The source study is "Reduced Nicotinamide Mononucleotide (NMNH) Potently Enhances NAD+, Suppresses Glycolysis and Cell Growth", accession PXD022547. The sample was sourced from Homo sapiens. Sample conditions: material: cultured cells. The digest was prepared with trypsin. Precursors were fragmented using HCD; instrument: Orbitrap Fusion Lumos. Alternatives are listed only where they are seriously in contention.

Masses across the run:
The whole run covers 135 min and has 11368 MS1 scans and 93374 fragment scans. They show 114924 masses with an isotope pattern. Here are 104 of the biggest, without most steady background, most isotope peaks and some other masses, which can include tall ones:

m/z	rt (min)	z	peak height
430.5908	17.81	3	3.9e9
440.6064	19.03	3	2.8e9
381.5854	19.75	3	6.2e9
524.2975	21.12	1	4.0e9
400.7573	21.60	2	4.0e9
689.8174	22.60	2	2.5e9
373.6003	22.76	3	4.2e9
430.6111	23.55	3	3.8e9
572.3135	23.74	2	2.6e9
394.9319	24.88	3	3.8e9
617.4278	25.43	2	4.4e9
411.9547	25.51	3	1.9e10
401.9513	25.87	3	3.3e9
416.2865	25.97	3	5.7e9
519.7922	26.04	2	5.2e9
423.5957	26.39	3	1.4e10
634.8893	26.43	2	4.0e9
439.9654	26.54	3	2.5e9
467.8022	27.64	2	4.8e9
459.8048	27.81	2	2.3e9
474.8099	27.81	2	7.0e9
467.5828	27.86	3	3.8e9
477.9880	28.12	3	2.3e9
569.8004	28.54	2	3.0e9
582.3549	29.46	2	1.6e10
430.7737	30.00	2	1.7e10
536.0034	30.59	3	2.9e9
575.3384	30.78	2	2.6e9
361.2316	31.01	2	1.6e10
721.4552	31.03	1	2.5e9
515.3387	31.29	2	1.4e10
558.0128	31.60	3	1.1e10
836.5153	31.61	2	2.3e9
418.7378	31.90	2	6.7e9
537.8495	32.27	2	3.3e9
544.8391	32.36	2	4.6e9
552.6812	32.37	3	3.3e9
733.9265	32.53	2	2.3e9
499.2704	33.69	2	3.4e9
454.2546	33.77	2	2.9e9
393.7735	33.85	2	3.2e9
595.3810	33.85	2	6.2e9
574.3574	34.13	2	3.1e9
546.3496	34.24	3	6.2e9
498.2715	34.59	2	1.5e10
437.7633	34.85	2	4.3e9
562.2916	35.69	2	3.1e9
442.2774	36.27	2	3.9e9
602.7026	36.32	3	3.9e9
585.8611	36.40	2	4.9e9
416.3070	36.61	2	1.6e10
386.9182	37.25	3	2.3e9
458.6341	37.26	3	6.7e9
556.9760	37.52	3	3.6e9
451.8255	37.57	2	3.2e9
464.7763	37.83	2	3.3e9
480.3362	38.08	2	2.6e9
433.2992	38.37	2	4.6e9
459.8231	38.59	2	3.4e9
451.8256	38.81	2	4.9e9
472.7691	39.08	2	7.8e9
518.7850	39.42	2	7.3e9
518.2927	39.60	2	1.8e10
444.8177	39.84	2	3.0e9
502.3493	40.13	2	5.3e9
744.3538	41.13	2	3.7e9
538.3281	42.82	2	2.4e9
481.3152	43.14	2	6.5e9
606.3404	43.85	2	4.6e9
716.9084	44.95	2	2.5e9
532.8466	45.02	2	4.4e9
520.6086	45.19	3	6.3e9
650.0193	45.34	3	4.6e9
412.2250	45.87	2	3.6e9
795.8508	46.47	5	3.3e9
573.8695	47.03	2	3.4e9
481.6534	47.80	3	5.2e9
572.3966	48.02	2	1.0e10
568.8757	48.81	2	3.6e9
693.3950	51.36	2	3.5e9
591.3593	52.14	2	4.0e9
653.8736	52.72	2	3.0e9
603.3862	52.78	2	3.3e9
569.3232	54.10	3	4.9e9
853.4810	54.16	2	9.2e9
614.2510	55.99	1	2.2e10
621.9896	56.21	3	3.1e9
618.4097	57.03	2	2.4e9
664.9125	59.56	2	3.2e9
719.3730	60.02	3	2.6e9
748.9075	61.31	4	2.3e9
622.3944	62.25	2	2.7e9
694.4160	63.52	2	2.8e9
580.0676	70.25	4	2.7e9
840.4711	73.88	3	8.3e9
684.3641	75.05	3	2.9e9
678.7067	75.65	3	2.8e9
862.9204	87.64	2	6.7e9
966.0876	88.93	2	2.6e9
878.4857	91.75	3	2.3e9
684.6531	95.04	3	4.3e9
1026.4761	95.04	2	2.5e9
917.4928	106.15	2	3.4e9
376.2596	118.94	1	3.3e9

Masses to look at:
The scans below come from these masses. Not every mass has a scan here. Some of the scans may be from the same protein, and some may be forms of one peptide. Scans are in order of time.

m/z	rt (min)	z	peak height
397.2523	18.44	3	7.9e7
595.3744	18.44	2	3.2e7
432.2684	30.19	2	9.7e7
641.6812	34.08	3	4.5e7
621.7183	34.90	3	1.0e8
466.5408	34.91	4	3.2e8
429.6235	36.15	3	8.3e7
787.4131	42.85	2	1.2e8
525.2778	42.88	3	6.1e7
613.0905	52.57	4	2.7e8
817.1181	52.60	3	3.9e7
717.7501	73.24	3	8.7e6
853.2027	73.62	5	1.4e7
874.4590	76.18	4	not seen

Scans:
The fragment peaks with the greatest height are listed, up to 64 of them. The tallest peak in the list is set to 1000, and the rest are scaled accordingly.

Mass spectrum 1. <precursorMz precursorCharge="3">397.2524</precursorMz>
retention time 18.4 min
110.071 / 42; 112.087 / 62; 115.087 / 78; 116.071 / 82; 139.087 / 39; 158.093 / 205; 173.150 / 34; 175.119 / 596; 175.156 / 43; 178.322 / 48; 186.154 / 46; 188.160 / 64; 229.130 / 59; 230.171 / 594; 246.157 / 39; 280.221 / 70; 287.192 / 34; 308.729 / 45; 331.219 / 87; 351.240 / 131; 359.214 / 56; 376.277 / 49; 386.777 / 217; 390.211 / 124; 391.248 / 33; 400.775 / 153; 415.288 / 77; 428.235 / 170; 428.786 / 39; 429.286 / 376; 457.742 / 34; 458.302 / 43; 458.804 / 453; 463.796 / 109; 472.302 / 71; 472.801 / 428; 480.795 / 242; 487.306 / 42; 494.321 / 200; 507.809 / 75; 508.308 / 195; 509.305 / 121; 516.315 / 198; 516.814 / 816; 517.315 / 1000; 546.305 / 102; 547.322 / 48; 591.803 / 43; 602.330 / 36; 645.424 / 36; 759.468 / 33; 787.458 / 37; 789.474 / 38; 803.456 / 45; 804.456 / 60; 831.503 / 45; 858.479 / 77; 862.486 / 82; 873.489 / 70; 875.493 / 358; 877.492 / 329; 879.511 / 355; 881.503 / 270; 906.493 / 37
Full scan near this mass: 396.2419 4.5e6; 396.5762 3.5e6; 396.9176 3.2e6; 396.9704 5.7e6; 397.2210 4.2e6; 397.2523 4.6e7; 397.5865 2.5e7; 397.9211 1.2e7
Peak labels:
ion	m/z
y1+	175.12
tag ion	230.17
b6++	472.80
b5++	429.29
y1-NH3+	158.09
b4++	400.78
b3++	351.24
y4+	390.21
b6-H2O++	463.80
y6+	546.31
immonium R-NH3	112.09
y2-NH3+	229.13
y2+	246.16
b1+	287.19
prec-H2O+++	391.25
Interpretation: (tmt)-GK(tmt)GVGSAR
Confidence: 99%

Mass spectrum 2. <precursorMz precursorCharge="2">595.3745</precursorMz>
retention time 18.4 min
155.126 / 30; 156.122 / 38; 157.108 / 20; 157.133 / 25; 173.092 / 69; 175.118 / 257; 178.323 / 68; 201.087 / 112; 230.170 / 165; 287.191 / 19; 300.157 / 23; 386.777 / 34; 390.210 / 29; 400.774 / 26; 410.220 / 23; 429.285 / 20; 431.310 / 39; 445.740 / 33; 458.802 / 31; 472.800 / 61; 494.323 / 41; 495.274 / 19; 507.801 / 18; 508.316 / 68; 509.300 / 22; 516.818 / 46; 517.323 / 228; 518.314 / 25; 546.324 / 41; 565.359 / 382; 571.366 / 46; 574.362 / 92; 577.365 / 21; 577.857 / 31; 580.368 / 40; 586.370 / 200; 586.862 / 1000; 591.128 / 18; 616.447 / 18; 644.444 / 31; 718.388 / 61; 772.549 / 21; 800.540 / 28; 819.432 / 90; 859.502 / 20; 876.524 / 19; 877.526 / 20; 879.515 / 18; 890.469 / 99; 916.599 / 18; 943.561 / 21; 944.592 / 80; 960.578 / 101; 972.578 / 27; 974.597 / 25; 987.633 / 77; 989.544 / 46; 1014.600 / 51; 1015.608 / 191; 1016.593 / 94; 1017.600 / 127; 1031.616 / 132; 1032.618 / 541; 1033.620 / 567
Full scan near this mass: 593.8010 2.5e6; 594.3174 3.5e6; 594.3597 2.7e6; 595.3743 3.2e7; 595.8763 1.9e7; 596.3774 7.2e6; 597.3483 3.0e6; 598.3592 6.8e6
Same neutral mass as scan 1, at another charge and at about the same time. Recurring here: scan 1's b1+, b4++, b5++, b6++, y1+ and y4+.
Peak labels:
ion	m/z
prec-NH3++	586.86
y1+	175.12
prec-H2O++	586.37
tag ion	230.17
b6+	944.59
b7++	508.32
b6++	472.80
b2+	644.44
y4+	390.21
b4+	800.54
b4++	400.77
a4+	772.55
y1-H2O+	157.11
b5++	429.29
b1+	287.19
a6+	916.60
Interpretation: (tmt)-GK(tmt)GVGSAR
Confidence: 98%

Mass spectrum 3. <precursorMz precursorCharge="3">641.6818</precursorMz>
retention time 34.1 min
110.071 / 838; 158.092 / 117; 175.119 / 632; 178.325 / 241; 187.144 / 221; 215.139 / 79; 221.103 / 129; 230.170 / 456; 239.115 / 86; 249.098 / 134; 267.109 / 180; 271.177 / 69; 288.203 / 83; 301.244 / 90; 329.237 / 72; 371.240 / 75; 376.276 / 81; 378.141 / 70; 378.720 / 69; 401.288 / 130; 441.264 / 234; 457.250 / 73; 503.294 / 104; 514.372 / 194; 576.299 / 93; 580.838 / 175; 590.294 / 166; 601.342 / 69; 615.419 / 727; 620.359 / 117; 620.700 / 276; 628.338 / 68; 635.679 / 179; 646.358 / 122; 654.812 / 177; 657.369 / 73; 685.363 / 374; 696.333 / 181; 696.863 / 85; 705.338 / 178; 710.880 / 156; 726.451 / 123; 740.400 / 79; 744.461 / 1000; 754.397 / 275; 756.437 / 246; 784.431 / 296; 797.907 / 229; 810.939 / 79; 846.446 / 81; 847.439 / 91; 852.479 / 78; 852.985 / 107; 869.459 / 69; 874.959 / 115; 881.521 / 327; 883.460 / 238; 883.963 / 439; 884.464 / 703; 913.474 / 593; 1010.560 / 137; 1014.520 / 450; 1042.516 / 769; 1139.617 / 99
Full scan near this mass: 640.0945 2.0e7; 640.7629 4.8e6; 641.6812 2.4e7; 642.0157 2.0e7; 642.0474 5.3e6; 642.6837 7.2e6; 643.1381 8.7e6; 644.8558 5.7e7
Peak labels:
ion	m/z
y1+	175.12
tag ion	230.17
b10++	754.40
y12++	797.91
prec-H2O+++	635.68
b7++	580.84
b9++	710.88
b8++	646.36
y1-NH3+	158.09
b12++	874.96
y4+	503.29
a1+	301.24
b11++	810.94
b1+	329.24
Interpretation: (tmt)-VSGNK(tmt)SEMESLQR
Confidence: 99%

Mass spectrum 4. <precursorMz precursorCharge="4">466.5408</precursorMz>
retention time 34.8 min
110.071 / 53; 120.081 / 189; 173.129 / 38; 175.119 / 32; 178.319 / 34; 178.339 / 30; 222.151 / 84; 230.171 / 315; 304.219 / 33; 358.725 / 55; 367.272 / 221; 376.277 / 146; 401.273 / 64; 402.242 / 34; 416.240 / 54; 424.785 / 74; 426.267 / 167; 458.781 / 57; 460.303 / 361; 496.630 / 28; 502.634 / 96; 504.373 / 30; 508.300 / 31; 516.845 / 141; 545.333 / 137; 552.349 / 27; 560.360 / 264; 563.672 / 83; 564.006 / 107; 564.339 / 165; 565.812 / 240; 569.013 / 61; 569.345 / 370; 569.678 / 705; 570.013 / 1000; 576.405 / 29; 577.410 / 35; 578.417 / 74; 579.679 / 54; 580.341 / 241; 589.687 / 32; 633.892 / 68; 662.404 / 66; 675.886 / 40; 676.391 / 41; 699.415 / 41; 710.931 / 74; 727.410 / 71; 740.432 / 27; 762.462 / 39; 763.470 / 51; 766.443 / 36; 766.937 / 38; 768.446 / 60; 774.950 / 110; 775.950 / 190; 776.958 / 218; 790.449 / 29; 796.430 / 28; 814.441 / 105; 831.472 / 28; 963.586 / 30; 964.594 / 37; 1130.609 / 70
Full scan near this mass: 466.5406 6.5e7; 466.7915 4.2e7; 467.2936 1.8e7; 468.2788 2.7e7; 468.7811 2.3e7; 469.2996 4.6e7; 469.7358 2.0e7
Peak labels:
ion	m/z
y4++	460.30
tag ion	230.17
y6++	560.36
b4-NH3+	580.34
b9++	565.81
y2++	367.27
immonium F	120.08
b2-NH3+	426.27
y1+	376.28
y5++	516.85
b6-NH3+	814.44
b2++	222.15
y3++	424.79
y9++	710.93
b5-NH3+	727.41
b9+	1130.61
y7++	633.89
y8++	662.40
b6++	416.24
b8++	508.30
b10+++	496.63
b6+	831.47
Interpretation: (tmt)-GRPGFSIADK(tmt)K(tmt)
Confidence: 99%

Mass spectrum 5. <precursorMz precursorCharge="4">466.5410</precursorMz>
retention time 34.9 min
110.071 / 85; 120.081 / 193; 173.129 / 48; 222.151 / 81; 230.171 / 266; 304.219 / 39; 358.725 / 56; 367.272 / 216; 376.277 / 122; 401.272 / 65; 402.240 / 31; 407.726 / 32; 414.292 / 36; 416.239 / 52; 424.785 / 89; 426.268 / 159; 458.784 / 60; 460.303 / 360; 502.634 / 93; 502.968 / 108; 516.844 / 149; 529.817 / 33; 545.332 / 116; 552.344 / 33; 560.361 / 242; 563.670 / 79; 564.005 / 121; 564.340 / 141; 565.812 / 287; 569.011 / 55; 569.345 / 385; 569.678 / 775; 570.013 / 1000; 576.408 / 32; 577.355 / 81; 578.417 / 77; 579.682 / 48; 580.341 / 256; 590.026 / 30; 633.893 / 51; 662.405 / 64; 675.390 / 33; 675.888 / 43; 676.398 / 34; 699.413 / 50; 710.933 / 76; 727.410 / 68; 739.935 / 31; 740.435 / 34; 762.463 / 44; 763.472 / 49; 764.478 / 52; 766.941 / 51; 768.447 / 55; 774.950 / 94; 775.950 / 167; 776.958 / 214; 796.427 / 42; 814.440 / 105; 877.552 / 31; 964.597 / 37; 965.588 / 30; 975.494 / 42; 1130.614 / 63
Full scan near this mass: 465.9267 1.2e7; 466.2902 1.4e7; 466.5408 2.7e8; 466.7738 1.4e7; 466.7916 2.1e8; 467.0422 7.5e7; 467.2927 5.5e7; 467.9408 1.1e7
Same precursor as scan 4 and at about the same time. Shared peaks include that scan's y2++, y3++, y4++, y5++, y6++, y7++, y8++ and y9++.
Peak labels:
ion	m/z
y4++	460.30
b9++	565.81
tag ion	230.17
b4-NH3+	580.34
y6++	560.36
y2++	367.27
immonium F	120.08
b2-NH3+	426.27
y5++	516.84
y1+	376.28
b6-NH3+	814.44
y3++	424.79
b2++	222.15
y9++	710.93
b5-NH3+	727.41
y8++	662.41
b9+	1130.61
b6++	416.24
y7++	633.89
b6-NH3++	407.73
Interpretation: (tmt)-GRPGFSIADK(tmt)K(tmt)
Confidence: 99%

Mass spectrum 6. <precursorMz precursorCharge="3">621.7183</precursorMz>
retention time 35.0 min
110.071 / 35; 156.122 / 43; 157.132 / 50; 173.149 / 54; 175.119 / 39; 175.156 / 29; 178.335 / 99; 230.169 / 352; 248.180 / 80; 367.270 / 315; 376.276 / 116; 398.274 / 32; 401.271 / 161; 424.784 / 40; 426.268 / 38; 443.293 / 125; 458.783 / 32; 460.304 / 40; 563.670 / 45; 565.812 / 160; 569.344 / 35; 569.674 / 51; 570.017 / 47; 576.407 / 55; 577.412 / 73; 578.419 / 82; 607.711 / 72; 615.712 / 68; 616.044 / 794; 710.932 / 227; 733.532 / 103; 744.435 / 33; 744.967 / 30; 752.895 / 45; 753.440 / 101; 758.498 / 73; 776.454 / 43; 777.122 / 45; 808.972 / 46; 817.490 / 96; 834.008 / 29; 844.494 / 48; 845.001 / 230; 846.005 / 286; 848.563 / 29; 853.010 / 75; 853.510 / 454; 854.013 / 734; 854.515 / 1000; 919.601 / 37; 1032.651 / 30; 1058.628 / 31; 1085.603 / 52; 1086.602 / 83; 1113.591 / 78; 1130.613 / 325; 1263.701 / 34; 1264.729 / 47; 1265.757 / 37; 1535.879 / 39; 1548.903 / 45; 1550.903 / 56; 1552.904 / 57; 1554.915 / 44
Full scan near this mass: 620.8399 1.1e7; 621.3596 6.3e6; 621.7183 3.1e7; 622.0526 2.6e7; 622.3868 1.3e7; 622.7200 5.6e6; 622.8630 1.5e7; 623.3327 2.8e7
Same neutral mass as scan 4, in a different charge state and at about the same time. The peaks in common include that scan's b9+, b9++, y1+, y2++, y3++, y4++ and y9++.
Peak labels:
ion	m/z
prec-NH3+++	616.04
tag ion	230.17
b9+	1130.61
y2++	367.27
y9++	710.93
b9++	565.81
b2+	443.29
y1+	376.28
y2+	733.53
b9-NH3+	1113.59
prec-H2O+++	615.71
y3++	424.78
y4++	460.30
b2-NH3+	426.27
y4+	919.60
b5+	744.44
y3+	848.56
Interpretation: (tmt)-GRPGFSIADK(tmt)K(tmt)
Confidence: 99%

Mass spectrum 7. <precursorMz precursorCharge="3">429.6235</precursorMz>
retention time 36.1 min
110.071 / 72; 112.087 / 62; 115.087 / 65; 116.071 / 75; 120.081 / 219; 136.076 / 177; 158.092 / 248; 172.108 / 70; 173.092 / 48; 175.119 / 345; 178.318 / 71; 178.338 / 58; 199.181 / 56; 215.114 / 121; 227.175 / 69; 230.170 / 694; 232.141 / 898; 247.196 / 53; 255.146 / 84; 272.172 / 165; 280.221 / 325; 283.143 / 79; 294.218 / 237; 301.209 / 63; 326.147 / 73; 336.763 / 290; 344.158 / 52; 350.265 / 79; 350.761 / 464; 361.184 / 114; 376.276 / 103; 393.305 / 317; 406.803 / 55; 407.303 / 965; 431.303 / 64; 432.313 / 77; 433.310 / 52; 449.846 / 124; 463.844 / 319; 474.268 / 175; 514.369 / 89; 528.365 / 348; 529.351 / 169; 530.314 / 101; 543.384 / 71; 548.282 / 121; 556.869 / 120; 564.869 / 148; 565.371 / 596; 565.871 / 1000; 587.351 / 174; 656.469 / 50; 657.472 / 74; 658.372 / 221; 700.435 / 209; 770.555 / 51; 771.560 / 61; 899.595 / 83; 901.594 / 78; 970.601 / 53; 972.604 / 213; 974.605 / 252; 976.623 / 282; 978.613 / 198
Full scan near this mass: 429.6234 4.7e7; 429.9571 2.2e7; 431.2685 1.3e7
Peak labels:
ion	m/z
b3++	407.30
y2+	232.14
tag ion	230.17
b2++	350.76
b5++	528.37
y1+	175.12
b4++	463.84
y1-NH3+	158.09
b1++	294.22
y6+	700.44
y4+	474.27
y5+	587.35
y2-NH3+	215.11
y3+	361.18
immonium R-NH3	112.09
y3-NH3+	344.16
Interpretation: (tmt)-K(tmt)LLIEGR
Confidence: 80%
Other candidates: (tmt)-K(tmt)ILLEGR - 20%
I/L variants: identical fragment masses.

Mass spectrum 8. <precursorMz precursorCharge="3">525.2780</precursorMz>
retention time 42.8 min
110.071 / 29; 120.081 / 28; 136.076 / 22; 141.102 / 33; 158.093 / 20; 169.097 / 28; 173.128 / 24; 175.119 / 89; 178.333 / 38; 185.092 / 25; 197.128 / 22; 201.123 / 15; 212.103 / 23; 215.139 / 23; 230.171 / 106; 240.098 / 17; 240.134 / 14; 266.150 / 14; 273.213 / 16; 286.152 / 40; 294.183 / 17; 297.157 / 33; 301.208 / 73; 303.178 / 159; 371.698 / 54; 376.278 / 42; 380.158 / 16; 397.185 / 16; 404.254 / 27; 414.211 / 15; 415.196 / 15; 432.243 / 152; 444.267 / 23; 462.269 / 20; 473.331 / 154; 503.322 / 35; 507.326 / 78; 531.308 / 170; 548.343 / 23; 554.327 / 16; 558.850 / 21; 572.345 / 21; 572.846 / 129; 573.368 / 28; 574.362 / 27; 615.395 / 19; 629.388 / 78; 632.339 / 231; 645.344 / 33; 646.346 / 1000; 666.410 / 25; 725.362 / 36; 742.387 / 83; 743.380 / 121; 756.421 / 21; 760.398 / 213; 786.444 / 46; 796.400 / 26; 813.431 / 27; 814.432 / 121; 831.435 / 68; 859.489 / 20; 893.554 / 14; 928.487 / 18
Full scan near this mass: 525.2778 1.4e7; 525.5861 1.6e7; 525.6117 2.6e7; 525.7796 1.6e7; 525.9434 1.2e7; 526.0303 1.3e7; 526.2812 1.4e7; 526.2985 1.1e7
Peak labels:
ion	m/z
b4+	646.35
y5+	632.34
y6+	760.40
y2+	303.18
b6+	814.43
tag ion	230.17
y1+	175.12
y6-H2O+	742.39
b1+	301.21
y7+	831.44
y6-H2O++	371.70
a6+	786.44
y2-NH3+	286.15
a3+	503.32
int(PA-CO)	141.10
int(PAQ)	297.16
int(PA)	169.10
a2+	404.25
y7-H2O+	813.43
int(TV-CO)	173.13
y1-NH3+	158.09
y8+	928.49
a1+	273.21
y3-NH3+	415.20
int(TV)	201.12
y3-H2O+	414.21
y4++	266.15
Interpretation: (tmt)-AMVDPAQTVEQR
Confidence: 99%

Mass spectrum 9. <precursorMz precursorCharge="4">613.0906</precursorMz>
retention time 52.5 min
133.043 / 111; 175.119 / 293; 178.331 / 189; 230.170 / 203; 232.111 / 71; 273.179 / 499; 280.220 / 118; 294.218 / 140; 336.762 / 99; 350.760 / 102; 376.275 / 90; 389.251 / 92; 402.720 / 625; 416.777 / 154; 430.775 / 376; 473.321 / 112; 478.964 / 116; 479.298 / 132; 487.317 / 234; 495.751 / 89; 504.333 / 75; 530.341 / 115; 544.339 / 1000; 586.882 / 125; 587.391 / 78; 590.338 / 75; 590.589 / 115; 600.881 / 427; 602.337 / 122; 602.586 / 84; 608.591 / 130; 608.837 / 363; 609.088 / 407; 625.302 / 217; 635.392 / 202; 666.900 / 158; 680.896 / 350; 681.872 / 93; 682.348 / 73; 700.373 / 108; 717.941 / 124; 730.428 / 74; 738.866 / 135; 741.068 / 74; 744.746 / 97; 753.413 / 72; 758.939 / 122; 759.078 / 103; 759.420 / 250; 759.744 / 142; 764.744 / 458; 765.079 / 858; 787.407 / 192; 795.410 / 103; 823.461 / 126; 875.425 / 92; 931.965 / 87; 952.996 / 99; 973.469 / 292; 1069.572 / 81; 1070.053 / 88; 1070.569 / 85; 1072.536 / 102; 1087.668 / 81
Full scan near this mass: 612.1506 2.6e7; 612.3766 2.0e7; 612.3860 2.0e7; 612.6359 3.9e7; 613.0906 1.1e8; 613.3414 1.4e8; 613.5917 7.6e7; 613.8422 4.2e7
Peak labels:
ion	m/z
b5++	544.34
y7++	402.72
y4++	273.18
b6++	600.88
prec-NH3++++ M+1	609.09
b3++	430.78
prec-NH3++++	608.84
b7++	680.90
y1+	175.12
y9-NH3+	973.47
b4++	487.32
y11++	625.30
tag ion	230.17
y7-NH3+	787.41
b1++	294.22
y13++	738.87
prec-H2O++++	608.59
b10++	823.46
b9++	758.94
immonium C(cam)	133.04
y6-NH3+	700.37
y14++	795.41
b16+++	759.08
y10-NH3+	1072.54
b2++	350.76
b13++	953.00
y15++	875.43
y3+	389.25
y9++	495.75
y16++	931.97
b5+	1087.67
b8++	730.43
Interpretation: (tmt)-K(tmt)LC(cam)LNIC(cam)VGESGDRLTR
Confidence: 99%

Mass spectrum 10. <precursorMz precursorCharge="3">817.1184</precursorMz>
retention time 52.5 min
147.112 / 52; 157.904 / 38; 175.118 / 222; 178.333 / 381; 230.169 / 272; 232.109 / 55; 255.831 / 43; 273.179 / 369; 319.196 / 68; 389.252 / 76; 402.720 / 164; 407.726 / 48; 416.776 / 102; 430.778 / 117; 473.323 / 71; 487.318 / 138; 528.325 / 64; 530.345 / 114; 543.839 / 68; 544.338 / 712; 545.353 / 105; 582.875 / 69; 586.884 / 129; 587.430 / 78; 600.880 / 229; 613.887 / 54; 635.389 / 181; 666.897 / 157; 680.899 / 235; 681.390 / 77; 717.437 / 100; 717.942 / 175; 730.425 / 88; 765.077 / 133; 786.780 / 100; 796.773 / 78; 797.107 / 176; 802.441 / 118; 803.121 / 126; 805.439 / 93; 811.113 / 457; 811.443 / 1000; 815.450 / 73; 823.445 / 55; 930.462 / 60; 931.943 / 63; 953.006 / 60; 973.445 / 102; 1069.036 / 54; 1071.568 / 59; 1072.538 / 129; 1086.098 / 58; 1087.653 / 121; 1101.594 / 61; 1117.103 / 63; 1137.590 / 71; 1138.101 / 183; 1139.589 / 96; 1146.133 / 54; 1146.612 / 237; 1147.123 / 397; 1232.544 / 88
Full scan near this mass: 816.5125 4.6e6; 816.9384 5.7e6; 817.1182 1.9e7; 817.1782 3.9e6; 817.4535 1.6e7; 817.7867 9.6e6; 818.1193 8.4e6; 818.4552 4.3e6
The same neutral mass as scan 9, at another charge and at about the same time. The peaks in common include scan 9's b6++, b7++, b8++, b13++, y1+, y3+, y4++ and y7++.
Peak labels:
ion	m/z
prec-NH3+++	811.44
b5++	544.34
prec-H2O+++	811.11
y4++	273.18
tag ion	230.17
b7++	680.90
b6++	600.88
y1+	175.12
b16++	1138.10
y7++	402.72
b4++	487.32
y10-NH3+	1072.54
b5+	1087.65
b3++	430.78
y4+	545.35
b8++	730.43
b1+	587.43
y3+	389.25
y4-NH3+	528.33
b13++	953.01
y10-H2O+	1071.57
Interpretation: (tmt)-K(tmt)LC(cam)LNIC(cam)VGESGDRLTR
Confidence: 99%

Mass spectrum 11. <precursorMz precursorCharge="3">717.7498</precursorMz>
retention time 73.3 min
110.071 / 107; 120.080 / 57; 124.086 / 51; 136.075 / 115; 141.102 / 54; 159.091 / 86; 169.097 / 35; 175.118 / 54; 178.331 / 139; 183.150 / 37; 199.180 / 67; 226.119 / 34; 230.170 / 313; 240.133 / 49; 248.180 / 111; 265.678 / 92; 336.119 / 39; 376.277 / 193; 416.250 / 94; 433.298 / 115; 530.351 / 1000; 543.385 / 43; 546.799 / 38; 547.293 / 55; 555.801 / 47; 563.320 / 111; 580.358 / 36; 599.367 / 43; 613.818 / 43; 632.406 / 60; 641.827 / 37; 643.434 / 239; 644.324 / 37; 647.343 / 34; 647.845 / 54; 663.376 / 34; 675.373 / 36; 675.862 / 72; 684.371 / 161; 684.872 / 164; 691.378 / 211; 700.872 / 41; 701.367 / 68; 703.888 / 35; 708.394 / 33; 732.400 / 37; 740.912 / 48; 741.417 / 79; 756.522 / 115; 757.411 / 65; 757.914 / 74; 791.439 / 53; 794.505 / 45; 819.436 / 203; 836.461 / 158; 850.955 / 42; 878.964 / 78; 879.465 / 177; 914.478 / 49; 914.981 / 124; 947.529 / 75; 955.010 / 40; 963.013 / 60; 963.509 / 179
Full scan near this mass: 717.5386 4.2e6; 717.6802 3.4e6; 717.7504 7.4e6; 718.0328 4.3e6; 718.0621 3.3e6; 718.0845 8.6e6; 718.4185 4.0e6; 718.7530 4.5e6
Peak labels:
ion	m/z
y3+	530.35
tag ion	230.17
y4+	643.43
y1+	376.28
y5+	756.52
immonium Y	136.08
y2+	433.30
y3++	265.68
immonium W	159.09
b5+	947.53
immonium F	120.08
b6-NH3++	547.29
b6++	555.80
int(YDG)	336.12
b6-H2O++	546.80
b8++	641.83
Interpretation: WFQQK(tmt)YDGIILPGK(tmt)
Confidence: 99%

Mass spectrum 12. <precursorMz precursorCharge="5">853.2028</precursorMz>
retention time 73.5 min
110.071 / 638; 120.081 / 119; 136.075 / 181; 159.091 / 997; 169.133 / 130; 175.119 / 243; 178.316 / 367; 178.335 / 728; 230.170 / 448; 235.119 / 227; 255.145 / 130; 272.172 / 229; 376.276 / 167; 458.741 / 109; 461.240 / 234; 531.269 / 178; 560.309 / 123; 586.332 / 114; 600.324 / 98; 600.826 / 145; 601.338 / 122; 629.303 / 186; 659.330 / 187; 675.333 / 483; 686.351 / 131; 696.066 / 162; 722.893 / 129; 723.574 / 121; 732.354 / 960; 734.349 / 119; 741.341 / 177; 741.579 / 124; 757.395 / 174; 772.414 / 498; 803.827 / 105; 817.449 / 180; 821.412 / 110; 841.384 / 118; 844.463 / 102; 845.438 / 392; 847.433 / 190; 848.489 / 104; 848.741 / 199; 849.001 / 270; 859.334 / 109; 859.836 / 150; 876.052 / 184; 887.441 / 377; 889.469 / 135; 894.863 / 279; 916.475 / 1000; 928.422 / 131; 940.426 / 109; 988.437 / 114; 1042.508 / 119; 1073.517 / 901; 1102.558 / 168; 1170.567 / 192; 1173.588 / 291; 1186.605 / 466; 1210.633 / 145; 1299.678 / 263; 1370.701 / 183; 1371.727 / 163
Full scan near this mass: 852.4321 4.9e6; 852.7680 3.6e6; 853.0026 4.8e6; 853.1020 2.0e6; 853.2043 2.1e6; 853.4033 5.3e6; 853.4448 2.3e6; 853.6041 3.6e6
Peak labels:
ion	m/z
b7+	916.48
immonium W	159.09
b5+	732.35
y8+	1073.52
immonium H	110.07
y6+	772.41
b4+	675.33
y9+	1186.61
tag ion	230.17
b6+	845.44
y7+	887.44
b9+	1173.59
y10+	1299.68
y1+	175.12
b2+	461.24
y2+	272.17
int(PH)	235.12
y5+	659.33
a6+	817.45
y4+	531.27
b8+	1102.56
y2-NH3+	255.15
b3+	560.31
Interpretation: (tmt)-AC(cam)VN(deam)GIAWAPHSSC(cam)HIC(cam)TAADDHQALIWDIQQMPR isolated at M+2
Confidence: 90%

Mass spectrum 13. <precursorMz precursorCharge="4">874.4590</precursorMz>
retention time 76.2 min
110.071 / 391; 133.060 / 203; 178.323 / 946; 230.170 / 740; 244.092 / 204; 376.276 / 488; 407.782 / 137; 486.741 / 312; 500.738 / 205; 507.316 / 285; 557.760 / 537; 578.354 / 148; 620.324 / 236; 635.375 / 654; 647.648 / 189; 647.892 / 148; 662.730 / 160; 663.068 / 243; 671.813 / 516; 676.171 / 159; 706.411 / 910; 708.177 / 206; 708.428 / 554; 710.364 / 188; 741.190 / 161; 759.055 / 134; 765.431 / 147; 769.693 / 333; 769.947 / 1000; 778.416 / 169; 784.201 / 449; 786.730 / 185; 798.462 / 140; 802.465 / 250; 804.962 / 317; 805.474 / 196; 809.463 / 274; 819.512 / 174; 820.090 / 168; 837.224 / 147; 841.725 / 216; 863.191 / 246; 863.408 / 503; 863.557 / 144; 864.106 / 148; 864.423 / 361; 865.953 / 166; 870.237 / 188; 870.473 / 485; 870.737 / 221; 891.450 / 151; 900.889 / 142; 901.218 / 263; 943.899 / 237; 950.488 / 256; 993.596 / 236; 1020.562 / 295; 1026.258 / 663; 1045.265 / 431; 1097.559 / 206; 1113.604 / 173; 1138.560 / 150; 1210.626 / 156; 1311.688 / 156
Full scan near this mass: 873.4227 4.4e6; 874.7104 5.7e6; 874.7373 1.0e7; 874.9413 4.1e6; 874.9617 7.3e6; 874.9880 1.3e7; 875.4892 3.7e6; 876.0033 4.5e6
Peak labels:
ion	m/z
y5+	706.41
tag ion	230.17
y4+	635.38
b7++	557.76
b9++	671.81
b5+	863.41
y1+	376.28
immonium H	110.07
y8+	1020.56
y2+	507.32
b3+	620.32
b6++	500.74
y6+	805.47
y3+	578.35
b15+++	759.06
Interpretation: (tmt)-QFDQDHNLDLAEK(tmt)DFTVNTVAGAMK(tmt)
Confidence: 99%

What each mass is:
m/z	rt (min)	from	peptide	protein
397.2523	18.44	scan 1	(tmt)-GK(tmt)GVGSAR	DPF2
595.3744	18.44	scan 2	(tmt)-GK(tmt)GVGSAR	DPF2
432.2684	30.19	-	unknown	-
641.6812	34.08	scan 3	(tmt)-VSGNK(tmt)SEMESLQR	ARHGAP35
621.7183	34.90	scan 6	(tmt)-GRPGFSIADK(tmt)K(tmt)	RPL11
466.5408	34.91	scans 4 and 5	(tmt)-GRPGFSIADK(tmt)K(tmt)	RPL11
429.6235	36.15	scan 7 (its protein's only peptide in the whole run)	(tmt)-K(tmt)LLIEGR (I or L uncertain)	ANKRD17 (or a close relative) (rests on one peptide)
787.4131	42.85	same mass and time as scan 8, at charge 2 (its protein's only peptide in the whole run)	(tmt)-AMVDPAQTVEQR	CPT1A (rests on one peptide)
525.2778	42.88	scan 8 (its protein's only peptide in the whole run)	(tmt)-AMVDPAQTVEQR	CPT1A (rests on one peptide)
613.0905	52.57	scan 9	(tmt)-K(tmt)LC(cam)LNIC(cam)VGESGDRLTR	RPL11
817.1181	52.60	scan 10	(tmt)-K(tmt)LC(cam)LNIC(cam)VGESGDRLTR	RPL11
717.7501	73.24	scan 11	WFQQK(tmt)YDGIILPGK(tmt)	RPL11
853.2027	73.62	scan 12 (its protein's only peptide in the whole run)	(tmt)-AC(cam)VN(deam)GIAWAPHSSC(cam)HIC(cam)TAADDHQALIWDIQQMPR isolated at M+2	DCAF7 (rests on one peptide)
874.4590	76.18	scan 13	(tmt)-QFDQDHNLDLAEK(tmt)DFTVNTVAGAMK(tmt)	ARHGAP35

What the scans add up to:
- Scans 3 and 13: 2 peptides of Rho GTPase-activating protein 35 (ARHGAP35, Q9NRY4). These scans cover residues 1285-1322 of its 1499 residues.
- Scans 4, 5, 6, 9, 10 and 11: 3 peptides of Large ribosomal subunit protein uL5 (RPL11, P62913). These scans cover residues 19-35, 135-145 and 165-178 of its 178 residues.